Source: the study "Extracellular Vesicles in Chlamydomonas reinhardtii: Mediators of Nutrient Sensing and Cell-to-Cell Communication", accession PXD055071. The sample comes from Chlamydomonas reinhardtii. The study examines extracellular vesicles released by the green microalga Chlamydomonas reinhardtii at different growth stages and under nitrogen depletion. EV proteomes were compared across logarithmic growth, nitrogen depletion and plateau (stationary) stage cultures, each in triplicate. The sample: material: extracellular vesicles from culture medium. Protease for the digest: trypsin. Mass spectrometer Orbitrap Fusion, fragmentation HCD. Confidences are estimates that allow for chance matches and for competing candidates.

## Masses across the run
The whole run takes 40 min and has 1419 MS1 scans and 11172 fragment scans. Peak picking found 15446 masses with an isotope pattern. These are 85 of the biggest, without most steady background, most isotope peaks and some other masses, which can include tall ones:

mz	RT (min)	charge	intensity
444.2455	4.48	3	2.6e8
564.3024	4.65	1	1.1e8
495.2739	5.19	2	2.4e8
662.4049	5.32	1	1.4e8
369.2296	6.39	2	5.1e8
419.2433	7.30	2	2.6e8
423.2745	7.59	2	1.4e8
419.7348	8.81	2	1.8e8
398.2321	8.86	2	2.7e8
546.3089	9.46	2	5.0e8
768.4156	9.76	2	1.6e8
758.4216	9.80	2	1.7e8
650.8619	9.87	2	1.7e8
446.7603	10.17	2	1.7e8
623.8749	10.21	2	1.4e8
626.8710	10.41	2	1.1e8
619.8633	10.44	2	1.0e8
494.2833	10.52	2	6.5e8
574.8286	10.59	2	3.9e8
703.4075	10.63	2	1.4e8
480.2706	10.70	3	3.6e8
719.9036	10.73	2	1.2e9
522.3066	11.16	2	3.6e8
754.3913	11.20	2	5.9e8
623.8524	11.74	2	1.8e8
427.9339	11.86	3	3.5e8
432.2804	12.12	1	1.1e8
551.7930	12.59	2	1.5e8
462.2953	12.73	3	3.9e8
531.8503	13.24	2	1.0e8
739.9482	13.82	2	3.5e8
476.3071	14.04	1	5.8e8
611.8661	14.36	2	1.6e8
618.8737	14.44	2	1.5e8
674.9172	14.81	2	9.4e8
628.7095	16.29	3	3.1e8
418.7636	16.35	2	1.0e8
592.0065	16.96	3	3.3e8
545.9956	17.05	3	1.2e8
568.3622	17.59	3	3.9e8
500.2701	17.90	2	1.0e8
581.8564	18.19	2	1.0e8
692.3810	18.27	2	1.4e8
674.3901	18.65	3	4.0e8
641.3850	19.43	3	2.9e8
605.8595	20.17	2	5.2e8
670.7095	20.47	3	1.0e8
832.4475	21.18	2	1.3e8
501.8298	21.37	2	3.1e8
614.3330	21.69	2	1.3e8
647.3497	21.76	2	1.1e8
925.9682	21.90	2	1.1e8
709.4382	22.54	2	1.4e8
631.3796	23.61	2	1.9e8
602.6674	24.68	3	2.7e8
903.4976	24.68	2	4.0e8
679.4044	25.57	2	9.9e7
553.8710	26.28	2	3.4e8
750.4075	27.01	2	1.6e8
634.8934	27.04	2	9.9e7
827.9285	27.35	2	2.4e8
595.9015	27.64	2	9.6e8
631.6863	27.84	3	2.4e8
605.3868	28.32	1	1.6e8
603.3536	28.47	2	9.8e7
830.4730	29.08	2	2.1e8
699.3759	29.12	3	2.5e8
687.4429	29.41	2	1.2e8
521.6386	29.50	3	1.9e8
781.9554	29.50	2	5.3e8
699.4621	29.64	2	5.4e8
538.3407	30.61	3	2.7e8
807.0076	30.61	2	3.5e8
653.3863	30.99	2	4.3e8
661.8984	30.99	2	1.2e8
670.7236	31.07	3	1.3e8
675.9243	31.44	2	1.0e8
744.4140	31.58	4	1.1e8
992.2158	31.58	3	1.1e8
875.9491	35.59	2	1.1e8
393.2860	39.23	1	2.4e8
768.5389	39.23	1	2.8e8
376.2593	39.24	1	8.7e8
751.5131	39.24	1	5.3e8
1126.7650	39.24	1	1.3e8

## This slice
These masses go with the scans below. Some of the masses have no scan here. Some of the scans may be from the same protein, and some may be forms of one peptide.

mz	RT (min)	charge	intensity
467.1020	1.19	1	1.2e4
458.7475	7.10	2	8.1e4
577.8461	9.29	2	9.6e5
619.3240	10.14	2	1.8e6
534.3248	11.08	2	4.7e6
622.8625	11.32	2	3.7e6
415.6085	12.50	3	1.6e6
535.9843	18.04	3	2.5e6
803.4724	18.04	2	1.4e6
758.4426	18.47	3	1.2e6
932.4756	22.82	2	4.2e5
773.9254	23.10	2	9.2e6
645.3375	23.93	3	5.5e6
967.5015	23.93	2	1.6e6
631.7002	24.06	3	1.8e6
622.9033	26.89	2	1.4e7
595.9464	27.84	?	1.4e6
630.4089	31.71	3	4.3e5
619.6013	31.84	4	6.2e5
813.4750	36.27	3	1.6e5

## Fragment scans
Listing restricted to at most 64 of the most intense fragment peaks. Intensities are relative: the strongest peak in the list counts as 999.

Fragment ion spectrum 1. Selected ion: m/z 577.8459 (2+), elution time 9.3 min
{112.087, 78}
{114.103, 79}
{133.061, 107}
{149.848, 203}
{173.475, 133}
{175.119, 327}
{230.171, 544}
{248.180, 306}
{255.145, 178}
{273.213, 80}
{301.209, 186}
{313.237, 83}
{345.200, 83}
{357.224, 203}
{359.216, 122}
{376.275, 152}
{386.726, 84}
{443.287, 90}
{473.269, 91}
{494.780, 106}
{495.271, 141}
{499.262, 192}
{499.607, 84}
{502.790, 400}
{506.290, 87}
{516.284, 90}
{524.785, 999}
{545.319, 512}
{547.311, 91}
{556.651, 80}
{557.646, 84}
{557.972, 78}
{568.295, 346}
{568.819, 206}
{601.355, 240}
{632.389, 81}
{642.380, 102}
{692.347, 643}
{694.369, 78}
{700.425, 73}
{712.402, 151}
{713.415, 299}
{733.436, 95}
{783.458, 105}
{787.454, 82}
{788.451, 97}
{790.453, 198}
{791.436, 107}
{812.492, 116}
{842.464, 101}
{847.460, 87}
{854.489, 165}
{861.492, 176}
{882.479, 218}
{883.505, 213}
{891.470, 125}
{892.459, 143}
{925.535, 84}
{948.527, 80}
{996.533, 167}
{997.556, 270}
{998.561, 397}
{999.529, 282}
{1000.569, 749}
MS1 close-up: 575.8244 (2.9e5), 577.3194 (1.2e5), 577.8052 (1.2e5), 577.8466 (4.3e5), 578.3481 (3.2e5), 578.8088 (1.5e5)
Best hit: [+229.1629]-AAAAGAAVAPR (99%)
Source protein: Glycosyl transferase 48 domain-containing protein (CHLRE_06g302050v5, A0A2K3DR12)
Fragment annotation:
175.119	y1
712.402	y8
783.458	y9
854.489	y10
301.209	b1
443.287	b3
642.380	b6
713.415	b7
812.492	b8
883.505	b9
255.145	y2-NH3
273.213	a1
112.087	Imm-R-NH3
230.171	tag ion

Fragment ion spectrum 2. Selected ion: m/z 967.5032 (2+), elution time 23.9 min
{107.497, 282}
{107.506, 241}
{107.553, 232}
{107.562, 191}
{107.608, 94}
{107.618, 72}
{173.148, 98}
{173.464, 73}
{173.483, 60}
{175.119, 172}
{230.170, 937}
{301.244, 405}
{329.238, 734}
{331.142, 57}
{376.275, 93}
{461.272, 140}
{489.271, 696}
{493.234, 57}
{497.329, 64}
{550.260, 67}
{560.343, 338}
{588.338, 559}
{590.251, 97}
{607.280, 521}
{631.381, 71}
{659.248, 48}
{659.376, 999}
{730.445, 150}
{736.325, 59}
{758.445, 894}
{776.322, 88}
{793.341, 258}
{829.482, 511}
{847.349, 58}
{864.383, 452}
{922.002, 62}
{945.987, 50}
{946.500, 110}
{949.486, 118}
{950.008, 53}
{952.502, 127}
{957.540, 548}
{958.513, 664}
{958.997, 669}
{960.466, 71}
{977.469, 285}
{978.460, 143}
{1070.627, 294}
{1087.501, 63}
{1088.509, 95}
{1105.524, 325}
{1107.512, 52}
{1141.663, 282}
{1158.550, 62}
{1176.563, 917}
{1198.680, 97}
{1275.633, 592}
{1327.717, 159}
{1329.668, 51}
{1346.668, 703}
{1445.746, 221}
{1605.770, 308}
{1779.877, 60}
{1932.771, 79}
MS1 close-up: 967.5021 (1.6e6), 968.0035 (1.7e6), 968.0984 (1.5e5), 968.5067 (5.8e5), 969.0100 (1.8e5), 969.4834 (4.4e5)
Best hit: [+229.1629]-VC[+57.0215]VAVAQLAGEGGSGSSR (99%)
Source protein: SRCR domain-containing protein (CHLRE_05g240700v5, A0A2K3DT68)
Fragment annotation:
175.119	y1
493.234	y5
550.260	y6
607.280	y7
736.325	y8
793.341	y9
864.383	y10
977.469	y11
1105.524	y12
1176.563	y13
1275.633	y14
1346.668	y15
1445.746	y16
1605.770	y17
329.238	b1
489.271	b2
588.338	b3
659.376	b4
758.445	b5
829.482	b6
957.540	b7
1070.627	b8
1141.663	b9
1198.680	b10
1327.717	b11
590.251	y7-NH3
776.322	y9-NH3
847.349	y10-NH3
1088.509	y12-NH3
1158.550	y13-H2O
301.244	a1
461.272	a2
560.343	a3
631.381	a4
730.445	a5
958.997	precursor-NH3^2
331.142	internal C[+57.0215]VA
230.170	tag ion

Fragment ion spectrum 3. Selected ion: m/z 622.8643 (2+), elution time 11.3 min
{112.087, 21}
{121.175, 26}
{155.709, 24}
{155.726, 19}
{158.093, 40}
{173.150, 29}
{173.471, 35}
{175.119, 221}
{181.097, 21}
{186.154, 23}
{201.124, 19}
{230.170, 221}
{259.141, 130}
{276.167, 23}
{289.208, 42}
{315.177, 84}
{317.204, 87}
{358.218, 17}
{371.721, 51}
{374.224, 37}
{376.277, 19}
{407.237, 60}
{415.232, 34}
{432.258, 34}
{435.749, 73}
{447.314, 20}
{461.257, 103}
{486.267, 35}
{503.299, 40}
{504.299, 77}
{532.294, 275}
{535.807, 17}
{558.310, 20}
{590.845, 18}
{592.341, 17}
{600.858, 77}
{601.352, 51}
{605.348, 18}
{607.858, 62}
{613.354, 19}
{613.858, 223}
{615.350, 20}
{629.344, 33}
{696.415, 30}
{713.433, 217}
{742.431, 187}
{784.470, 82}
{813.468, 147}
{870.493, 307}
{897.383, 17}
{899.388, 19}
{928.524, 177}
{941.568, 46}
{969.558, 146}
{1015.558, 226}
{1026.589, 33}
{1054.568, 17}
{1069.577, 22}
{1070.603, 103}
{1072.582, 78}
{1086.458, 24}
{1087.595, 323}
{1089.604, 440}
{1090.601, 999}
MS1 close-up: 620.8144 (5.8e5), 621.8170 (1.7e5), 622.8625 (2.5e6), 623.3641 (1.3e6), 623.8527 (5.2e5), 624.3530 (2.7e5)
Best hit: [+229.1629]-SGSAPIAGVTR (99%)
Source protein: Pherophorin domain-containing protein (CHLRE_09g389050v5, A0A2K3DDN3)
Fragment annotation:
175.119	y1
276.167	y2
432.258	y4
503.299	y5
713.433	y7
784.470	y8
928.524	y10
317.204	b1
374.224	b2
461.257	b3
532.294	b4
629.344	b5
742.431	b6
813.468	b7
870.493	b8
969.558	b9
1070.603	b10
158.093	y1-NH3
259.141	y2-NH3
415.232	y4-NH3
486.267	y5-NH3
289.208	a1
504.299	a4
601.352	a5
941.568	a9
613.858	precursor-H2O^2
201.124	internal VT
112.087	Imm-R-NH3
230.170	tag ion

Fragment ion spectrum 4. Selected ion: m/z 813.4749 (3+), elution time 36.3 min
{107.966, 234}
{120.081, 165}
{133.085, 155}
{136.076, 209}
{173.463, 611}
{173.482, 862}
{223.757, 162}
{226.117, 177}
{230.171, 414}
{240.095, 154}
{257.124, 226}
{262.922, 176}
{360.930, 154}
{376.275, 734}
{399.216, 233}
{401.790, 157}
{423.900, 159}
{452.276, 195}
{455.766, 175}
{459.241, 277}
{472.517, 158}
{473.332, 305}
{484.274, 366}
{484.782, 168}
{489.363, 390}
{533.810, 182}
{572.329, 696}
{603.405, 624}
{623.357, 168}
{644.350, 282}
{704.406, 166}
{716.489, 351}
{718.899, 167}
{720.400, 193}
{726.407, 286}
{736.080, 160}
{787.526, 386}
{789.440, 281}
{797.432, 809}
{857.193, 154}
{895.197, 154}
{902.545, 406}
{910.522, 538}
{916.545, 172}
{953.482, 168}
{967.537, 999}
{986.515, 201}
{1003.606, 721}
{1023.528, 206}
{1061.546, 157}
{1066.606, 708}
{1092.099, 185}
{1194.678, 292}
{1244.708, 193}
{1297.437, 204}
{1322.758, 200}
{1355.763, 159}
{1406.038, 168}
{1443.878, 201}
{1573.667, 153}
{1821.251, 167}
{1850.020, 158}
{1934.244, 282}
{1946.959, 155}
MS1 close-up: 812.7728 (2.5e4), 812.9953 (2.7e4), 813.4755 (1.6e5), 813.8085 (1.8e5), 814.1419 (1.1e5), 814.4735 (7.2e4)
Best hit: [+229.1629]-NDLPGALGVQQLTDALNLK[+229.1629] (99%)
Source protein: Uncharacterized protein (CHLRE_17g708250v5, A8IR89)
Fragment annotation:
376.275	y1
489.363	y2
603.405	y3
716.489	y4
787.526	y5
902.545	y6
1003.606	y7
459.241	b2
572.329	b3
726.407	b5
797.432	b6
910.522	b7
967.537	b8
1066.606	b9
1194.678	b10
1355.763	y10-NH3
226.117	internal PGA
257.124	internal QQ
230.171	tag ion

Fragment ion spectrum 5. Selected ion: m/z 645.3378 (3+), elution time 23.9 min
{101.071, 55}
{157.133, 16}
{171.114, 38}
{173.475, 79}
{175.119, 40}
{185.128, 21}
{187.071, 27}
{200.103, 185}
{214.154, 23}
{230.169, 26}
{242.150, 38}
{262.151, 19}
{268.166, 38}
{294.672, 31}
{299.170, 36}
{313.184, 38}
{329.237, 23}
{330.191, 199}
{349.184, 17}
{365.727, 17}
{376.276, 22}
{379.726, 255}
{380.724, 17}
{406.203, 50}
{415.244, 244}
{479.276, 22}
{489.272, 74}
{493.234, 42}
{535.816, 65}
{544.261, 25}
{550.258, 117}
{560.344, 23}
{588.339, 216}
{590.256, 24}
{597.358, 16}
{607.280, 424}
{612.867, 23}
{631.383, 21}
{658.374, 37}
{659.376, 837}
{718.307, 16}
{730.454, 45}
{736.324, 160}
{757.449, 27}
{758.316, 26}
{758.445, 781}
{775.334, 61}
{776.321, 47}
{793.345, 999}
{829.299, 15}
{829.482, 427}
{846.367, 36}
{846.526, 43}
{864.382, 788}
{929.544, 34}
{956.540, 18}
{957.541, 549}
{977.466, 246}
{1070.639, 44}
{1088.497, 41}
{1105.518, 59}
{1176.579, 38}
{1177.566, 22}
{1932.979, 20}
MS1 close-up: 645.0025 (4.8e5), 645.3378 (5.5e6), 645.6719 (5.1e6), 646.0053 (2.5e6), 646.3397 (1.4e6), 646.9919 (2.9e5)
The same neutral mass as scan 2, in a different charge state and at about the same time. The peaks in common include scan 2's y5, y6, y7, y8, y9, y10, y11 and y12.
Best hit: [+229.1629]-VC[+57.0215]VAVAQLAGEGGSGSSR (99%)
Source protein: SRCR domain-containing protein (CHLRE_05g240700v5, A0A2K3DT68)
Fragment annotation:
175.119	y1
262.151	y2
349.184	y3
406.203	y4
493.234	y5
550.258	y6
607.280	y7
736.324	y8
793.345	y9
864.382	y10
977.466	y11
1105.518	y12
329.237	b1
489.272	b2
588.339	b3
659.376	b4
758.445	b5
829.482	b6
957.541	b7
590.256	y7-NH3
718.307	y8-H2O
775.334	y9-H2O
776.321	y9-NH3
846.367	y10-H2O
1088.497	y12-NH3
544.261	y12-H2O^2
560.344	a3
631.383	a4
730.454	a5
929.544	a7
157.133	internal LA-CO
171.114	internal VA
185.128	internal LA
187.071	internal GE
200.103	internal AQ
214.154	internal QL-CO
242.150	internal QL
299.170	internal VAQ
101.071	Imm-Q
230.169	tag ion

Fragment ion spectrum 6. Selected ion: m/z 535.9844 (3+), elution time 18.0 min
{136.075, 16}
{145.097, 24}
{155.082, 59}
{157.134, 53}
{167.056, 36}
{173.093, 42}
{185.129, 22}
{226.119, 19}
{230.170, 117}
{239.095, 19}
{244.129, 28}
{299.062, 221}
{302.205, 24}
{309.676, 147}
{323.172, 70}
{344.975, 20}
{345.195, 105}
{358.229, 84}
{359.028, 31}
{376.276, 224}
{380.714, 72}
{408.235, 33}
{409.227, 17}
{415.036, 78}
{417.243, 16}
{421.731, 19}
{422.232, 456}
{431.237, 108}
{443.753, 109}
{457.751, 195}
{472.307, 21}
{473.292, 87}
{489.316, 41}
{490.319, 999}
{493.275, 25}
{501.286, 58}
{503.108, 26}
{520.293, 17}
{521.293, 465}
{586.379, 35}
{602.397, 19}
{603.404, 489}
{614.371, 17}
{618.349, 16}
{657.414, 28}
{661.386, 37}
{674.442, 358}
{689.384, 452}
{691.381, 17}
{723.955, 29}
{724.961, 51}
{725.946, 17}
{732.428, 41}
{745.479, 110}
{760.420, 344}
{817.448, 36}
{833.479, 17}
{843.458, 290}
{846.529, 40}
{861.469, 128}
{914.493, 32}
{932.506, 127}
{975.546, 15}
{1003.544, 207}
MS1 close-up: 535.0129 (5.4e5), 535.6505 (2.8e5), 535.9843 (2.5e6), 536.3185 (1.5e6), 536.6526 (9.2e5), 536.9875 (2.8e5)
Best hit: [+229.1629]-QYPAATAAINK[+229.1629] (99%)
Source protein: Uncharacterized protein (CHLRE_06g268800v5, A0A2K3DN83)
Fragment annotation:
376.276	y1
490.319	y2
603.404	y3
302.205	y3^2
674.442	y4
745.479	y5
846.529	y6
358.229	b1
521.293	b2
618.349	b3
689.384	b4
760.420	b5
861.469	b6
932.506	b7
1003.544	b8
472.307	y2-H2O
473.292	y2-NH3
586.379	y3-NH3
657.414	y4-NH3
843.458	b6-H2O
914.493	b7-H2O
661.386	a4
732.428	a5
833.479	a6
975.546	a8
145.097	internal AT-CO
155.082	internal AT-H2O
157.134	internal AI-CO
173.093	internal AT
185.129	internal AI
226.119	internal AAT-H2O
244.129	internal AAT
136.075	Imm-Y
230.170	tag ion

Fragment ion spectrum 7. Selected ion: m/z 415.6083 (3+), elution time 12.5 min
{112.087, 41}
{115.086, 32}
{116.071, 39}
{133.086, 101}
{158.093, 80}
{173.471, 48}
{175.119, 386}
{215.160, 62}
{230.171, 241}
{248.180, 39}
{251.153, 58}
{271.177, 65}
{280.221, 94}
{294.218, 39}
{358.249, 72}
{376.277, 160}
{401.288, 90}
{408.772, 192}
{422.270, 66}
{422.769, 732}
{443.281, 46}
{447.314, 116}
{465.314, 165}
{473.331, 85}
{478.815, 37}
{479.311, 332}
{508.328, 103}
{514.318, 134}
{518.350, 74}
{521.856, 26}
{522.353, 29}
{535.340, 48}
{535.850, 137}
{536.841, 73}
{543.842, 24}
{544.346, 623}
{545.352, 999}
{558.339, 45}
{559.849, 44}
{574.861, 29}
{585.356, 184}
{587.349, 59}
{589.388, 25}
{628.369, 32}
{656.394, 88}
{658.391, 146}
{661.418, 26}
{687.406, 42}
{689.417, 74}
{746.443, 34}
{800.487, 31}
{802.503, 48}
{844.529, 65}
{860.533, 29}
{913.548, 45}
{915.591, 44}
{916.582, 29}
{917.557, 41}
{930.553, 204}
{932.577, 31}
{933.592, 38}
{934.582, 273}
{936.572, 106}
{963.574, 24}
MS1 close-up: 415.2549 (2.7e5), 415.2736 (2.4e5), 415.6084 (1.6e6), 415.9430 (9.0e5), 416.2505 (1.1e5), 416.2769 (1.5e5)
Best hit: [+229.1629]-K[+229.1629]AGEILR (99%)
Source protein: Uncharacterized protein (CHLRE_06g268800v5, A0A2K3DN83)
Fragment annotation:
175.119	y1
401.288	y3
587.349	y5
658.391	y6
294.218	b1^2
358.249	b3^2
844.529	b4
422.769	b4^2
479.311	b5^2
535.850	b6^2
158.093	y1-NH3
271.177	y2-NH3
112.087	Imm-R-NH3
230.171	tag ion

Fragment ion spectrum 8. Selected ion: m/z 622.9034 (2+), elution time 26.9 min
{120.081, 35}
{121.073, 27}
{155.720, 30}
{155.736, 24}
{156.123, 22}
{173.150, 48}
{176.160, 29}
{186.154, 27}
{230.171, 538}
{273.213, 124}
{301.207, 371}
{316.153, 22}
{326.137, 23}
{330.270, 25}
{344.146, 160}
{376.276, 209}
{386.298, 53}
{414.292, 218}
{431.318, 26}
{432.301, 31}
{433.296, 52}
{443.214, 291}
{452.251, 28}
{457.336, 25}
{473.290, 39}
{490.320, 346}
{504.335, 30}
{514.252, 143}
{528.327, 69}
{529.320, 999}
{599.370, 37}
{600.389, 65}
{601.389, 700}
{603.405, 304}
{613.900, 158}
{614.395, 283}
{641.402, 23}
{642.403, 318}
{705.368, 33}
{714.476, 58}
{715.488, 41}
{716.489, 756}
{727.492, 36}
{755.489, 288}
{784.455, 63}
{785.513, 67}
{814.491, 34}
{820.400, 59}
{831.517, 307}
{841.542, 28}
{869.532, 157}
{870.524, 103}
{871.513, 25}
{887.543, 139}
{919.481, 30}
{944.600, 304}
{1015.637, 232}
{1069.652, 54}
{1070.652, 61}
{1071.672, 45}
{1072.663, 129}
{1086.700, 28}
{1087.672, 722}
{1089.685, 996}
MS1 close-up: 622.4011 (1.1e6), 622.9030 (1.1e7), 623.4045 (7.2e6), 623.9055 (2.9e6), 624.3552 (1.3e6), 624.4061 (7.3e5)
Best hit: [+229.1629]-ALDLLNK[+229.1629] (99%)
Source protein: Uncharacterized protein (CHLRE_06g268800v5, A0A2K3DN83)
Fragment annotation:
376.276	y1
490.320	y2
603.405	y3
716.489	y4
831.517	y5
944.600	y6
301.207	b1
414.292	b2
529.320	b3
642.403	b4
755.489	b5
869.532	b6
473.290	y2-NH3
814.491	y5-NH3
273.213	a1
386.298	a2
727.492	a5
841.542	a6
613.900	precursor-H2O^2
614.395	precursor-NH3^2
230.171	tag ion

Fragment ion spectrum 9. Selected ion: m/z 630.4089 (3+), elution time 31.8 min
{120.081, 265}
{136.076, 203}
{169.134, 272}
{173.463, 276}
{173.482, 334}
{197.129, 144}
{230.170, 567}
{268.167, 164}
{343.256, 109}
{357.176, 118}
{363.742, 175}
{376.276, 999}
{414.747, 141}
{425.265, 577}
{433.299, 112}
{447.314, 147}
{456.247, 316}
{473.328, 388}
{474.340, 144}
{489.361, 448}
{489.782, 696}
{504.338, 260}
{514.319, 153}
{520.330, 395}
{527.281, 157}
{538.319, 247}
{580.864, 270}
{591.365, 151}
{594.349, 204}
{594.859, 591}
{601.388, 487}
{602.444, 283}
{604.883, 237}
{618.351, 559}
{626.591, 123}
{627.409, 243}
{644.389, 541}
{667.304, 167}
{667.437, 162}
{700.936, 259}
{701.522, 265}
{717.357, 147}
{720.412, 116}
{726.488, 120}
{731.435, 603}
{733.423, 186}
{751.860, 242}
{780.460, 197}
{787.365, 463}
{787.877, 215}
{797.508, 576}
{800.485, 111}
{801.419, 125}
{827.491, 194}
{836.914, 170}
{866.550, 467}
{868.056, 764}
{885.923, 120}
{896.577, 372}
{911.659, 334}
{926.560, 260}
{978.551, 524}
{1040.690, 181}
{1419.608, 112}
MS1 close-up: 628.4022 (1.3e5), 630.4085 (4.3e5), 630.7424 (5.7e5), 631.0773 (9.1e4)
Best hit: [+229.1629]-FK[+229.1629]DEPLVLLK[+229.1629] (99%)
Source protein: Uncharacterized protein (CHLRE_04g213250v5, A0A2K3DTW7)
Fragment annotation:
376.276	y1
489.361	y2
602.444	y3
701.522	y4
911.659	y6
1040.690	y7
425.265	b3^2
978.551	b4
489.782	b4^2
538.319	b5^2
594.859	b6^2
644.389	b7^2
700.936	b8^2
120.081	Imm-F
230.170	tag ion

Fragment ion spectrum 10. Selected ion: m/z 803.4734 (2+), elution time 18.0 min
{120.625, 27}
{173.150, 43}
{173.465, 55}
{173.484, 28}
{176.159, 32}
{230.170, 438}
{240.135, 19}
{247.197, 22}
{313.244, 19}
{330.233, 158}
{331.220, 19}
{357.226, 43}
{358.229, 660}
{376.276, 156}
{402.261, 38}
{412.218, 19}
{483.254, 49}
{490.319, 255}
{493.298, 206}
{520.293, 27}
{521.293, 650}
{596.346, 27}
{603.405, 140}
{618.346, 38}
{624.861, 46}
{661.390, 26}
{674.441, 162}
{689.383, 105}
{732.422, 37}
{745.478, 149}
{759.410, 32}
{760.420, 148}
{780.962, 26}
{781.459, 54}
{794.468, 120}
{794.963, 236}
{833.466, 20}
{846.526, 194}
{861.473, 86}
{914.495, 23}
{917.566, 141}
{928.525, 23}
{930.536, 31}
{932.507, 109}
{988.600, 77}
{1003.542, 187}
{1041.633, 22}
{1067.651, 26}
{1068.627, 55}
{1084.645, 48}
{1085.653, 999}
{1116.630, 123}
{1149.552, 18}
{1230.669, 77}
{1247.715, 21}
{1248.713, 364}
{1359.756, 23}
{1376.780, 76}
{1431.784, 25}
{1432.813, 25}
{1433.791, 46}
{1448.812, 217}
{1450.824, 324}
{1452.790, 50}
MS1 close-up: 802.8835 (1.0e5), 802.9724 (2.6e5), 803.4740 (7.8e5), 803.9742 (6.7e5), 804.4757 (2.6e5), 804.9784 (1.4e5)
Same neutral mass as scan 6, in a different charge state and at about the same time. Shared peaks include scan 6's b7, b8, y1, y2, y3, y4, y5 and y6.
Best hit: [+229.1629]-QYPAATAAINK[+229.1629] (99%)
Source protein: Uncharacterized protein (CHLRE_06g268800v5, A0A2K3DN83)
Fragment annotation:
376.276	y1
490.319	y2
603.405	y3
674.441	y4
745.478	y5
846.526	y6
917.566	y7
988.600	y8
1085.653	y9
1248.713	y10
624.861	y10^2
358.229	b1
521.293	b2
618.346	b3
689.383	b4
760.420	b5
861.473	b6
932.507	b7
1003.542	b8
1116.630	b9
1230.669	b10
1067.651	y9-H2O
1068.627	y9-NH3
914.495	b7-H2O
330.233	a1
493.298	a2
661.390	a4
732.422	a5
794.468	precursor-H2O^2
794.963	precursor-NH3^2
240.135	internal PAA
412.218	internal PAATA
483.254	internal PAATAA
230.170	tag ion

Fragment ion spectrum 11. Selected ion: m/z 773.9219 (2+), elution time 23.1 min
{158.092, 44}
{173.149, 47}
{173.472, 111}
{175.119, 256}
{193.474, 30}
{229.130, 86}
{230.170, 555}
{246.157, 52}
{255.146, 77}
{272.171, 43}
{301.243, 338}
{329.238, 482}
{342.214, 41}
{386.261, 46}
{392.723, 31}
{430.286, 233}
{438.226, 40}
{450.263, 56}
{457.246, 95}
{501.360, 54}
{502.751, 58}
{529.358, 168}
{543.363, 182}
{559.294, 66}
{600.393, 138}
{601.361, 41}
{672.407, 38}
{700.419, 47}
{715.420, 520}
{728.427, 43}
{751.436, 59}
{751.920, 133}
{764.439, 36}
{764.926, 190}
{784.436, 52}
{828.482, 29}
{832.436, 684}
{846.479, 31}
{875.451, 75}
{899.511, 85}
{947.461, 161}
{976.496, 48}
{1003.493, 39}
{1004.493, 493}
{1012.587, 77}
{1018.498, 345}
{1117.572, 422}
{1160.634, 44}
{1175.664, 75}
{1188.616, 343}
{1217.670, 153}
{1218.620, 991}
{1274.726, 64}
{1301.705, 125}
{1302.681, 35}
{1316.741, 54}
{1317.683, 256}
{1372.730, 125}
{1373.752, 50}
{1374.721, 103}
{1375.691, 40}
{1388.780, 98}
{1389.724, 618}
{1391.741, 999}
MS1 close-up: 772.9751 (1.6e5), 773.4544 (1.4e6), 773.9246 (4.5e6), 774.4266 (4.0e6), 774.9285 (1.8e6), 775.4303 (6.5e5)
Best hit: [+229.1629]-VTVADC[+57.0215]ELAIAR (90%)
Source protein: Uncharacterized protein (CHLRE_06g268800v5, A0A2K3DN83)
Fragment annotation:
175.119	y1
246.157	y2
543.363	y5
672.407	y6
832.436	y7
947.461	y8
1018.498	y9
559.294	y10^2
1218.620	y11
329.238	b1
430.286	b2
529.358	b3
600.393	b4
715.420	b5
875.451	b6
1004.493	b7
1117.572	b8
1188.616	b9
1301.705	b10
1372.730	b11
158.092	y1-NH3
229.130	y2-NH3
342.214	y3-NH3
301.243	a1
501.360	a3
976.496	a7
764.926	precursor-H2O^2
230.170	tag ion

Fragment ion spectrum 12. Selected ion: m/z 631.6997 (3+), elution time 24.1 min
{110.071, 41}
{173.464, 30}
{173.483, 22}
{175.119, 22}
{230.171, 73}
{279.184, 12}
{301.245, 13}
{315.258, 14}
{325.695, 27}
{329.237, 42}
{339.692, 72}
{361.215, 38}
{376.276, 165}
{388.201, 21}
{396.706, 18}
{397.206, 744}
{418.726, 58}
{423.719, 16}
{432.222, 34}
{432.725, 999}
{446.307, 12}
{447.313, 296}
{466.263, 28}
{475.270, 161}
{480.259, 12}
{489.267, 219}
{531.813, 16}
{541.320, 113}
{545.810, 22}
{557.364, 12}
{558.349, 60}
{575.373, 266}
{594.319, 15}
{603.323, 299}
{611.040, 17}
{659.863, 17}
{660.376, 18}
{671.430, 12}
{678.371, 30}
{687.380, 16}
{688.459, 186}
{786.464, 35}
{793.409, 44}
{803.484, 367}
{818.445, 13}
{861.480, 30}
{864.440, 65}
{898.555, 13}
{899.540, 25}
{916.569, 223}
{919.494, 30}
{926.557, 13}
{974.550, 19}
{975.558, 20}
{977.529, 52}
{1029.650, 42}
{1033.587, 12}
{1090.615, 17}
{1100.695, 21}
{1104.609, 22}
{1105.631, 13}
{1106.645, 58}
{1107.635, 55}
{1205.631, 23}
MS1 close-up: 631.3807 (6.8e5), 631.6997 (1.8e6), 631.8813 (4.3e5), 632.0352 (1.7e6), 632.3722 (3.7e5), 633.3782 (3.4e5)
Best hit: [+229.1629]-VPDHDAIIDLQAK[+229.1629] (99%)
Source protein: Uncharacterized protein (CHLRE_06g268800v5, A0A2K3DN83)
Fragment annotation:
376.276	y1
447.313	y2
575.373	y3
688.459	y4
803.484	y5
916.569	y6
1029.650	y7
1100.695	y8
329.237	b1
541.320	b3
678.371	b4
339.692	b4^2
793.409	b5
397.206	b5^2
864.440	b6
432.725	b6^2
977.529	b7
489.267	b7^2
1090.615	b8
545.810	b8^2
1205.631	b9
603.323	b9^2
659.863	b10^2
557.364	y3-H2O
558.349	y3-NH3
671.430	y4-NH3
786.464	y5-NH3
898.555	y6-H2O
899.540	y6-NH3
660.376	b4-H2O
388.201	b5-H2O^2
423.719	b6-H2O^2
480.259	b7-H2O^2
594.319	b9-H2O^2
301.245	a1
110.071	Imm-H
230.171	tag ion

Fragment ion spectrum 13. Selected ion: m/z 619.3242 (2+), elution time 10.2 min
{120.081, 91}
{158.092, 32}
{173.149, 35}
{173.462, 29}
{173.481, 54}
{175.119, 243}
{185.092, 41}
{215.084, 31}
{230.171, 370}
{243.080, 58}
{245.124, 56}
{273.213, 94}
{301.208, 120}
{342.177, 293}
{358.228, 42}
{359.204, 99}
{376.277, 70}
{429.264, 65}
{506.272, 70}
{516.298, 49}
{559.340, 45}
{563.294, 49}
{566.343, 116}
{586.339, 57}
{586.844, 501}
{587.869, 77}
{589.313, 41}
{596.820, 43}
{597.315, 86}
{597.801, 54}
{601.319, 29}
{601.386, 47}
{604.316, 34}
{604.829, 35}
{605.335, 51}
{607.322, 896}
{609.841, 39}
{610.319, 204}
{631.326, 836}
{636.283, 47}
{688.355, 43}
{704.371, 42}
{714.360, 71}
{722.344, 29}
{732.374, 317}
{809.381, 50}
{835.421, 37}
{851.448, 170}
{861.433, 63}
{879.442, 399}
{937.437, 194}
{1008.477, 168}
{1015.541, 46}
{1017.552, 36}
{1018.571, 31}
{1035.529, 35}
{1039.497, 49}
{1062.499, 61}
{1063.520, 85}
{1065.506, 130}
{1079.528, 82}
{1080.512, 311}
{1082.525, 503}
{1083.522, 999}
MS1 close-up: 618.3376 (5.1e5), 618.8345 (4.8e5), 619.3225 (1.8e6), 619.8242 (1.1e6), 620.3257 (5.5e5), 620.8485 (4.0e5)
Best hit: [+229.1629]-AGASDTFPSR (99%)
Source protein: Uncharacterized protein (CHLRE_02g079450v5, A0A2K3E0F6)
Fragment annotation:
175.119	y1
359.204	y3
506.272	y4
607.322	y5
722.344	y6
809.381	y7
937.437	y9
301.208	b1
358.228	b2
429.264	b3
516.298	b4
631.326	b5
732.374	b6
879.442	b7
1063.520	b9
158.092	y1-NH3
245.124	y2-NH3
342.177	y3-NH3
589.313	y5-H2O
714.360	b6-H2O
861.433	b7-H2O
273.213	a1
851.448	a7
1035.529	a9
610.319	precursor-H2O^2
185.092	internal PS
120.081	Imm-F
230.171	tag ion

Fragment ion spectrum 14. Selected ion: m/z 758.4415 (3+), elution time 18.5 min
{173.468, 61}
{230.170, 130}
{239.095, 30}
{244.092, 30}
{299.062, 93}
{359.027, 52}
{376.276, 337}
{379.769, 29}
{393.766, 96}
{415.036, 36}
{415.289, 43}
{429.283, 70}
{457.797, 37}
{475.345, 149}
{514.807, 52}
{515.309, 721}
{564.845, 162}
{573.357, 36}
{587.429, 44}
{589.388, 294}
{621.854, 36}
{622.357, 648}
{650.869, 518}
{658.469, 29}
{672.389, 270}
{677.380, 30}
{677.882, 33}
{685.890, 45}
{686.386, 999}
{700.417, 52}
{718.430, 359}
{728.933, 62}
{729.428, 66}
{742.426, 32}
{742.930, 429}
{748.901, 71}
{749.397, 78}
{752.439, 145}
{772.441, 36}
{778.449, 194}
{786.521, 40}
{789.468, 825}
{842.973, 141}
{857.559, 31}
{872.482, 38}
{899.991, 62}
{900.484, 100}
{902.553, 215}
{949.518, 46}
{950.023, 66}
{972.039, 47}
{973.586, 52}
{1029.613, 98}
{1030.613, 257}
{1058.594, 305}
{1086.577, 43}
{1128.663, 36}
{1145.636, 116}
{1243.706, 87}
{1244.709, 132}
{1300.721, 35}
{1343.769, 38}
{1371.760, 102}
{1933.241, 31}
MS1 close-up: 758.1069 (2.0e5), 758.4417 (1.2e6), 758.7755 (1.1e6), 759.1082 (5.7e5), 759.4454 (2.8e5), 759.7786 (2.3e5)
Best hit: [+229.1629]-K[+229.1629]AQAGDVDGAIAENVK[+229.1629] (99%)
Source protein: Carbonic anhydrase (beta-CA2, Q39590)
Fragment annotation:
376.276	y1
475.345	y2
589.388	y3
718.430	y4
789.468	y5
902.553	y6
973.586	y7
1030.613	y8
1145.636	y9
1244.709	y10
587.429	b1
658.469	b2
786.521	b3
393.766	b3^2
857.559	b4
429.283	b4^2
457.797	b5^2
1029.613	b6
515.309	b6^2
564.845	b7^2
1243.706	b8
622.357	b8^2
1300.721	b9
650.869	b9^2
1371.760	b10
686.386	b10^2
742.930	b11^2
778.449	b12^2
842.973	b13^2
899.991	b14^2
949.518	b15^2
700.417	y4-H2O
772.441	y5-NH3
677.380	b10-H2O^2
1343.769	a10
752.439	precursor-H2O^3
244.092	internal EN
230.170	tag ion
677.882	b10-H2O^2 M+1
950.023	b15^2 M+1

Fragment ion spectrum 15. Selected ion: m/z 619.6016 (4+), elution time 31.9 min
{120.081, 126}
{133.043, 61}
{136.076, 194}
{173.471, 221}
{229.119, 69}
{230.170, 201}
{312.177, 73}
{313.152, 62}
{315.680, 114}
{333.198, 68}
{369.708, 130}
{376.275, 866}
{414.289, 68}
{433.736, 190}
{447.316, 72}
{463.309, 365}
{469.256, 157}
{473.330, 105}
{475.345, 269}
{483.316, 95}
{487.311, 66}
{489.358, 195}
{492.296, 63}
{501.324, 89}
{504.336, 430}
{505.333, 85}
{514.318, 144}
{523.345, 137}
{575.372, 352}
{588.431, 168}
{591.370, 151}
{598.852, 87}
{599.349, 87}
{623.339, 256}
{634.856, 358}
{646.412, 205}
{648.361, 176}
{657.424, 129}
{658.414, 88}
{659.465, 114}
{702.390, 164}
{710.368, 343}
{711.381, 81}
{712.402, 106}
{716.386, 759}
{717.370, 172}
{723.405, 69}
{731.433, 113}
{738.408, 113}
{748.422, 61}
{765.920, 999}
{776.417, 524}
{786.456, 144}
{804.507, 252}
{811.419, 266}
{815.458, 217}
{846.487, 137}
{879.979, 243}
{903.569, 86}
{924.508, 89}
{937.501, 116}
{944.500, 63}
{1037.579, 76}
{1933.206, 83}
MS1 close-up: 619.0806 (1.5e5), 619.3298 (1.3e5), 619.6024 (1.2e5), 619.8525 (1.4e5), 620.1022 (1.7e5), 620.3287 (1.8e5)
Best hit: [+229.1629]-AAQLRPEMAAYVVEAAAQK[+229.1629] (99%)
Source protein: Uncharacterized protein (CHLRE_06g268800v5, A0A2K3DN83)
Fragment annotation:
376.275	y1
504.336	y2
575.372	y3
646.412	y4
846.487	y6
634.856	b10^2
716.386	b11^2
765.920	b12^2
815.458	b13^2
879.979	b14^2
487.311	y2-NH3
136.076	Imm-Y
230.170	tag ion

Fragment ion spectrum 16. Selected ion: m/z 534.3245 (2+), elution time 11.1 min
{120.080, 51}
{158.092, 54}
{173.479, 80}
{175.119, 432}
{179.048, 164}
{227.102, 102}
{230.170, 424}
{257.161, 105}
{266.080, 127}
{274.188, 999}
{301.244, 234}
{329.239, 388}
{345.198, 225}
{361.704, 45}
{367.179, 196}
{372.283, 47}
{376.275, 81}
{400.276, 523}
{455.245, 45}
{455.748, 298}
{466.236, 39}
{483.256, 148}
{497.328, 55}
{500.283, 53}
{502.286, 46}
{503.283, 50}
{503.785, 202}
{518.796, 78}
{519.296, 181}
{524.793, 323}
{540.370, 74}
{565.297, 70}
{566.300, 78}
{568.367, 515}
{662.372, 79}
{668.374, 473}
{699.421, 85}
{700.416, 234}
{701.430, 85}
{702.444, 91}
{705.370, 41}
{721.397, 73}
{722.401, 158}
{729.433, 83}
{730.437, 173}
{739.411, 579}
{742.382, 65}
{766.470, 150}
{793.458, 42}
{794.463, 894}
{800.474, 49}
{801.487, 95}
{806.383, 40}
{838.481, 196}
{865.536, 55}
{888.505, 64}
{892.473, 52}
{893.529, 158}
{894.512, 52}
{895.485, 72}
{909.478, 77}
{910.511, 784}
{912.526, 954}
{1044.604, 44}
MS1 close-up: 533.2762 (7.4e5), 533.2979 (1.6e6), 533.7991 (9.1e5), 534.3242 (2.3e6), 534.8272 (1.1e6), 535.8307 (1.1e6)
Best hit: [+229.1629]-VAPAPEVR (98%)
Source protein: SRCR domain-containing protein (CHLRE_05g240700v5, A0A2K3DT68)
Fragment annotation:
175.119	y1
274.188	y2
500.283	y4
668.374	y6
739.411	y7
329.239	b1
400.276	b2
497.328	b3
568.367	b4
794.463	b6
893.529	b7
158.092	y1-NH3
257.161	y2-NH3
483.256	y4-NH3
721.397	y7-H2O
301.244	a1
372.283	a2
540.370	a4
766.470	a6
865.536	a7
227.102	internal PE
230.170	tag ion

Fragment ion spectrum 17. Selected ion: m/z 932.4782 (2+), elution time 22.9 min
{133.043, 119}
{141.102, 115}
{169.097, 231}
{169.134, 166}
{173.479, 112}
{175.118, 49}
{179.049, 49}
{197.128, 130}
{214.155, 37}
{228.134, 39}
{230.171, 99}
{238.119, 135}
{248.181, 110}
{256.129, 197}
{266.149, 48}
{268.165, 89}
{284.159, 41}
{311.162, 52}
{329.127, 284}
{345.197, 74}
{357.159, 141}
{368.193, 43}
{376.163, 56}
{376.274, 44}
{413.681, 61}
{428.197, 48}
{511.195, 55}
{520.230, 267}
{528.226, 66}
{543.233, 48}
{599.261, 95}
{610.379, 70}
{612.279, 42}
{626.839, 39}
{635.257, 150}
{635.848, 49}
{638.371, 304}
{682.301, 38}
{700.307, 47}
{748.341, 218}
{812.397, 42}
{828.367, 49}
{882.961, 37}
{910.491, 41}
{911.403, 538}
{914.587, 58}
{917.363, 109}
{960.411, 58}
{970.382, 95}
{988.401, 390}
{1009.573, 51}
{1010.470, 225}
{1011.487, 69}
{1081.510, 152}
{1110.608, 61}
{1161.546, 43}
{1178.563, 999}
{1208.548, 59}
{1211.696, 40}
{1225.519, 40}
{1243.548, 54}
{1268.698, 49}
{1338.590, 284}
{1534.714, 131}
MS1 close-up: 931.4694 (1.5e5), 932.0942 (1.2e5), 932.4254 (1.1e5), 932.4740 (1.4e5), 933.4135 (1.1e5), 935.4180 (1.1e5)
Best hit: unassigned

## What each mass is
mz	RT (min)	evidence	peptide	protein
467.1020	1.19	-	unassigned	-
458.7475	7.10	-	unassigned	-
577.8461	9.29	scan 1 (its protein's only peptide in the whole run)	[+229.1629]-AAAAGAAVAPR	Glycosyl transferase 48 domain-containing protein (A0A2K3DR12) (rests on one peptide)
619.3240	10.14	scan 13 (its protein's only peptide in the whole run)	[+229.1629]-AGASDTFPSR	Uncharacterized protein (A0A2K3E0F6) (rests on one peptide)
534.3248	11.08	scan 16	[+229.1629]-VAPAPEVR	SRCR domain-containing protein (A0A2K3DT68)
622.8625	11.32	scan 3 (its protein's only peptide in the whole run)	[+229.1629]-SGSAPIAGVTR	Pherophorin domain-containing protein (A0A2K3DDN3) (rests on one peptide)
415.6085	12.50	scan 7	[+229.1629]-K[+229.1629]AGEILR	Uncharacterized protein (A0A2K3DN83)
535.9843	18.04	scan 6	[+229.1629]-QYPAATAAINK[+229.1629]	Uncharacterized protein (A0A2K3DN83)
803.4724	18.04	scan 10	[+229.1629]-QYPAATAAINK[+229.1629]	Uncharacterized protein (A0A2K3DN83)
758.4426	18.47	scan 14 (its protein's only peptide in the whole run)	[+229.1629]-K[+229.1629]AQAGDVDGAIAENVK[+229.1629]	beta-CA2 (rests on one peptide)
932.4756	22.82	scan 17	unassigned	-
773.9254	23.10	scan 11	[+229.1629]-VTVADC[+57.0215]ELAIAR	Uncharacterized protein (A0A2K3DN83)
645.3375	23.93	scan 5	[+229.1629]-VC[+57.0215]VAVAQLAGEGGSGSSR	SRCR domain-containing protein (A0A2K3DT68)
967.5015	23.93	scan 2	[+229.1629]-VC[+57.0215]VAVAQLAGEGGSGSSR	SRCR domain-containing protein (A0A2K3DT68)
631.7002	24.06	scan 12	[+229.1629]-VPDHDAIIDLQAK[+229.1629]	Uncharacterized protein (A0A2K3DN83)
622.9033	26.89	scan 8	[+229.1629]-ALDLLNK[+229.1629]	Uncharacterized protein (A0A2K3DN83)
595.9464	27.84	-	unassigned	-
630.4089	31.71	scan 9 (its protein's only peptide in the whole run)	[+229.1629]-FK[+229.1629]DEPLVLLK[+229.1629]	Uncharacterized protein (A0A2K3DTW7) (rests on one peptide)
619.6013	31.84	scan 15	[+229.1629]-AAQLRPEMAAYVVEAAAQK[+229.1629]	Uncharacterized protein (A0A2K3DN83)
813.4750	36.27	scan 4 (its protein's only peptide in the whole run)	[+229.1629]-NDLPGALGVQQLTDALNLK[+229.1629]	Uncharacterized protein (A8IR89) (rests on one peptide)

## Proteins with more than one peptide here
- Scans 2, 5 and 16: 2 peptides of SRCR domain-containing protein (CHLRE_05g240700v5, A0A2K3DT68). These scans cover residues 1448-1465 and 1561-1568 of its 1803 residues.
- Scans 6, 7, 8, 10, 11, 12 and 15: 6 peptides of Uncharacterized protein (CHLRE_06g268800v5, A0A2K3DN83). These scans cover residues 85-97, 325-343, 519-525, 553-559, 701-712 and 852-862 of its 1355 residues.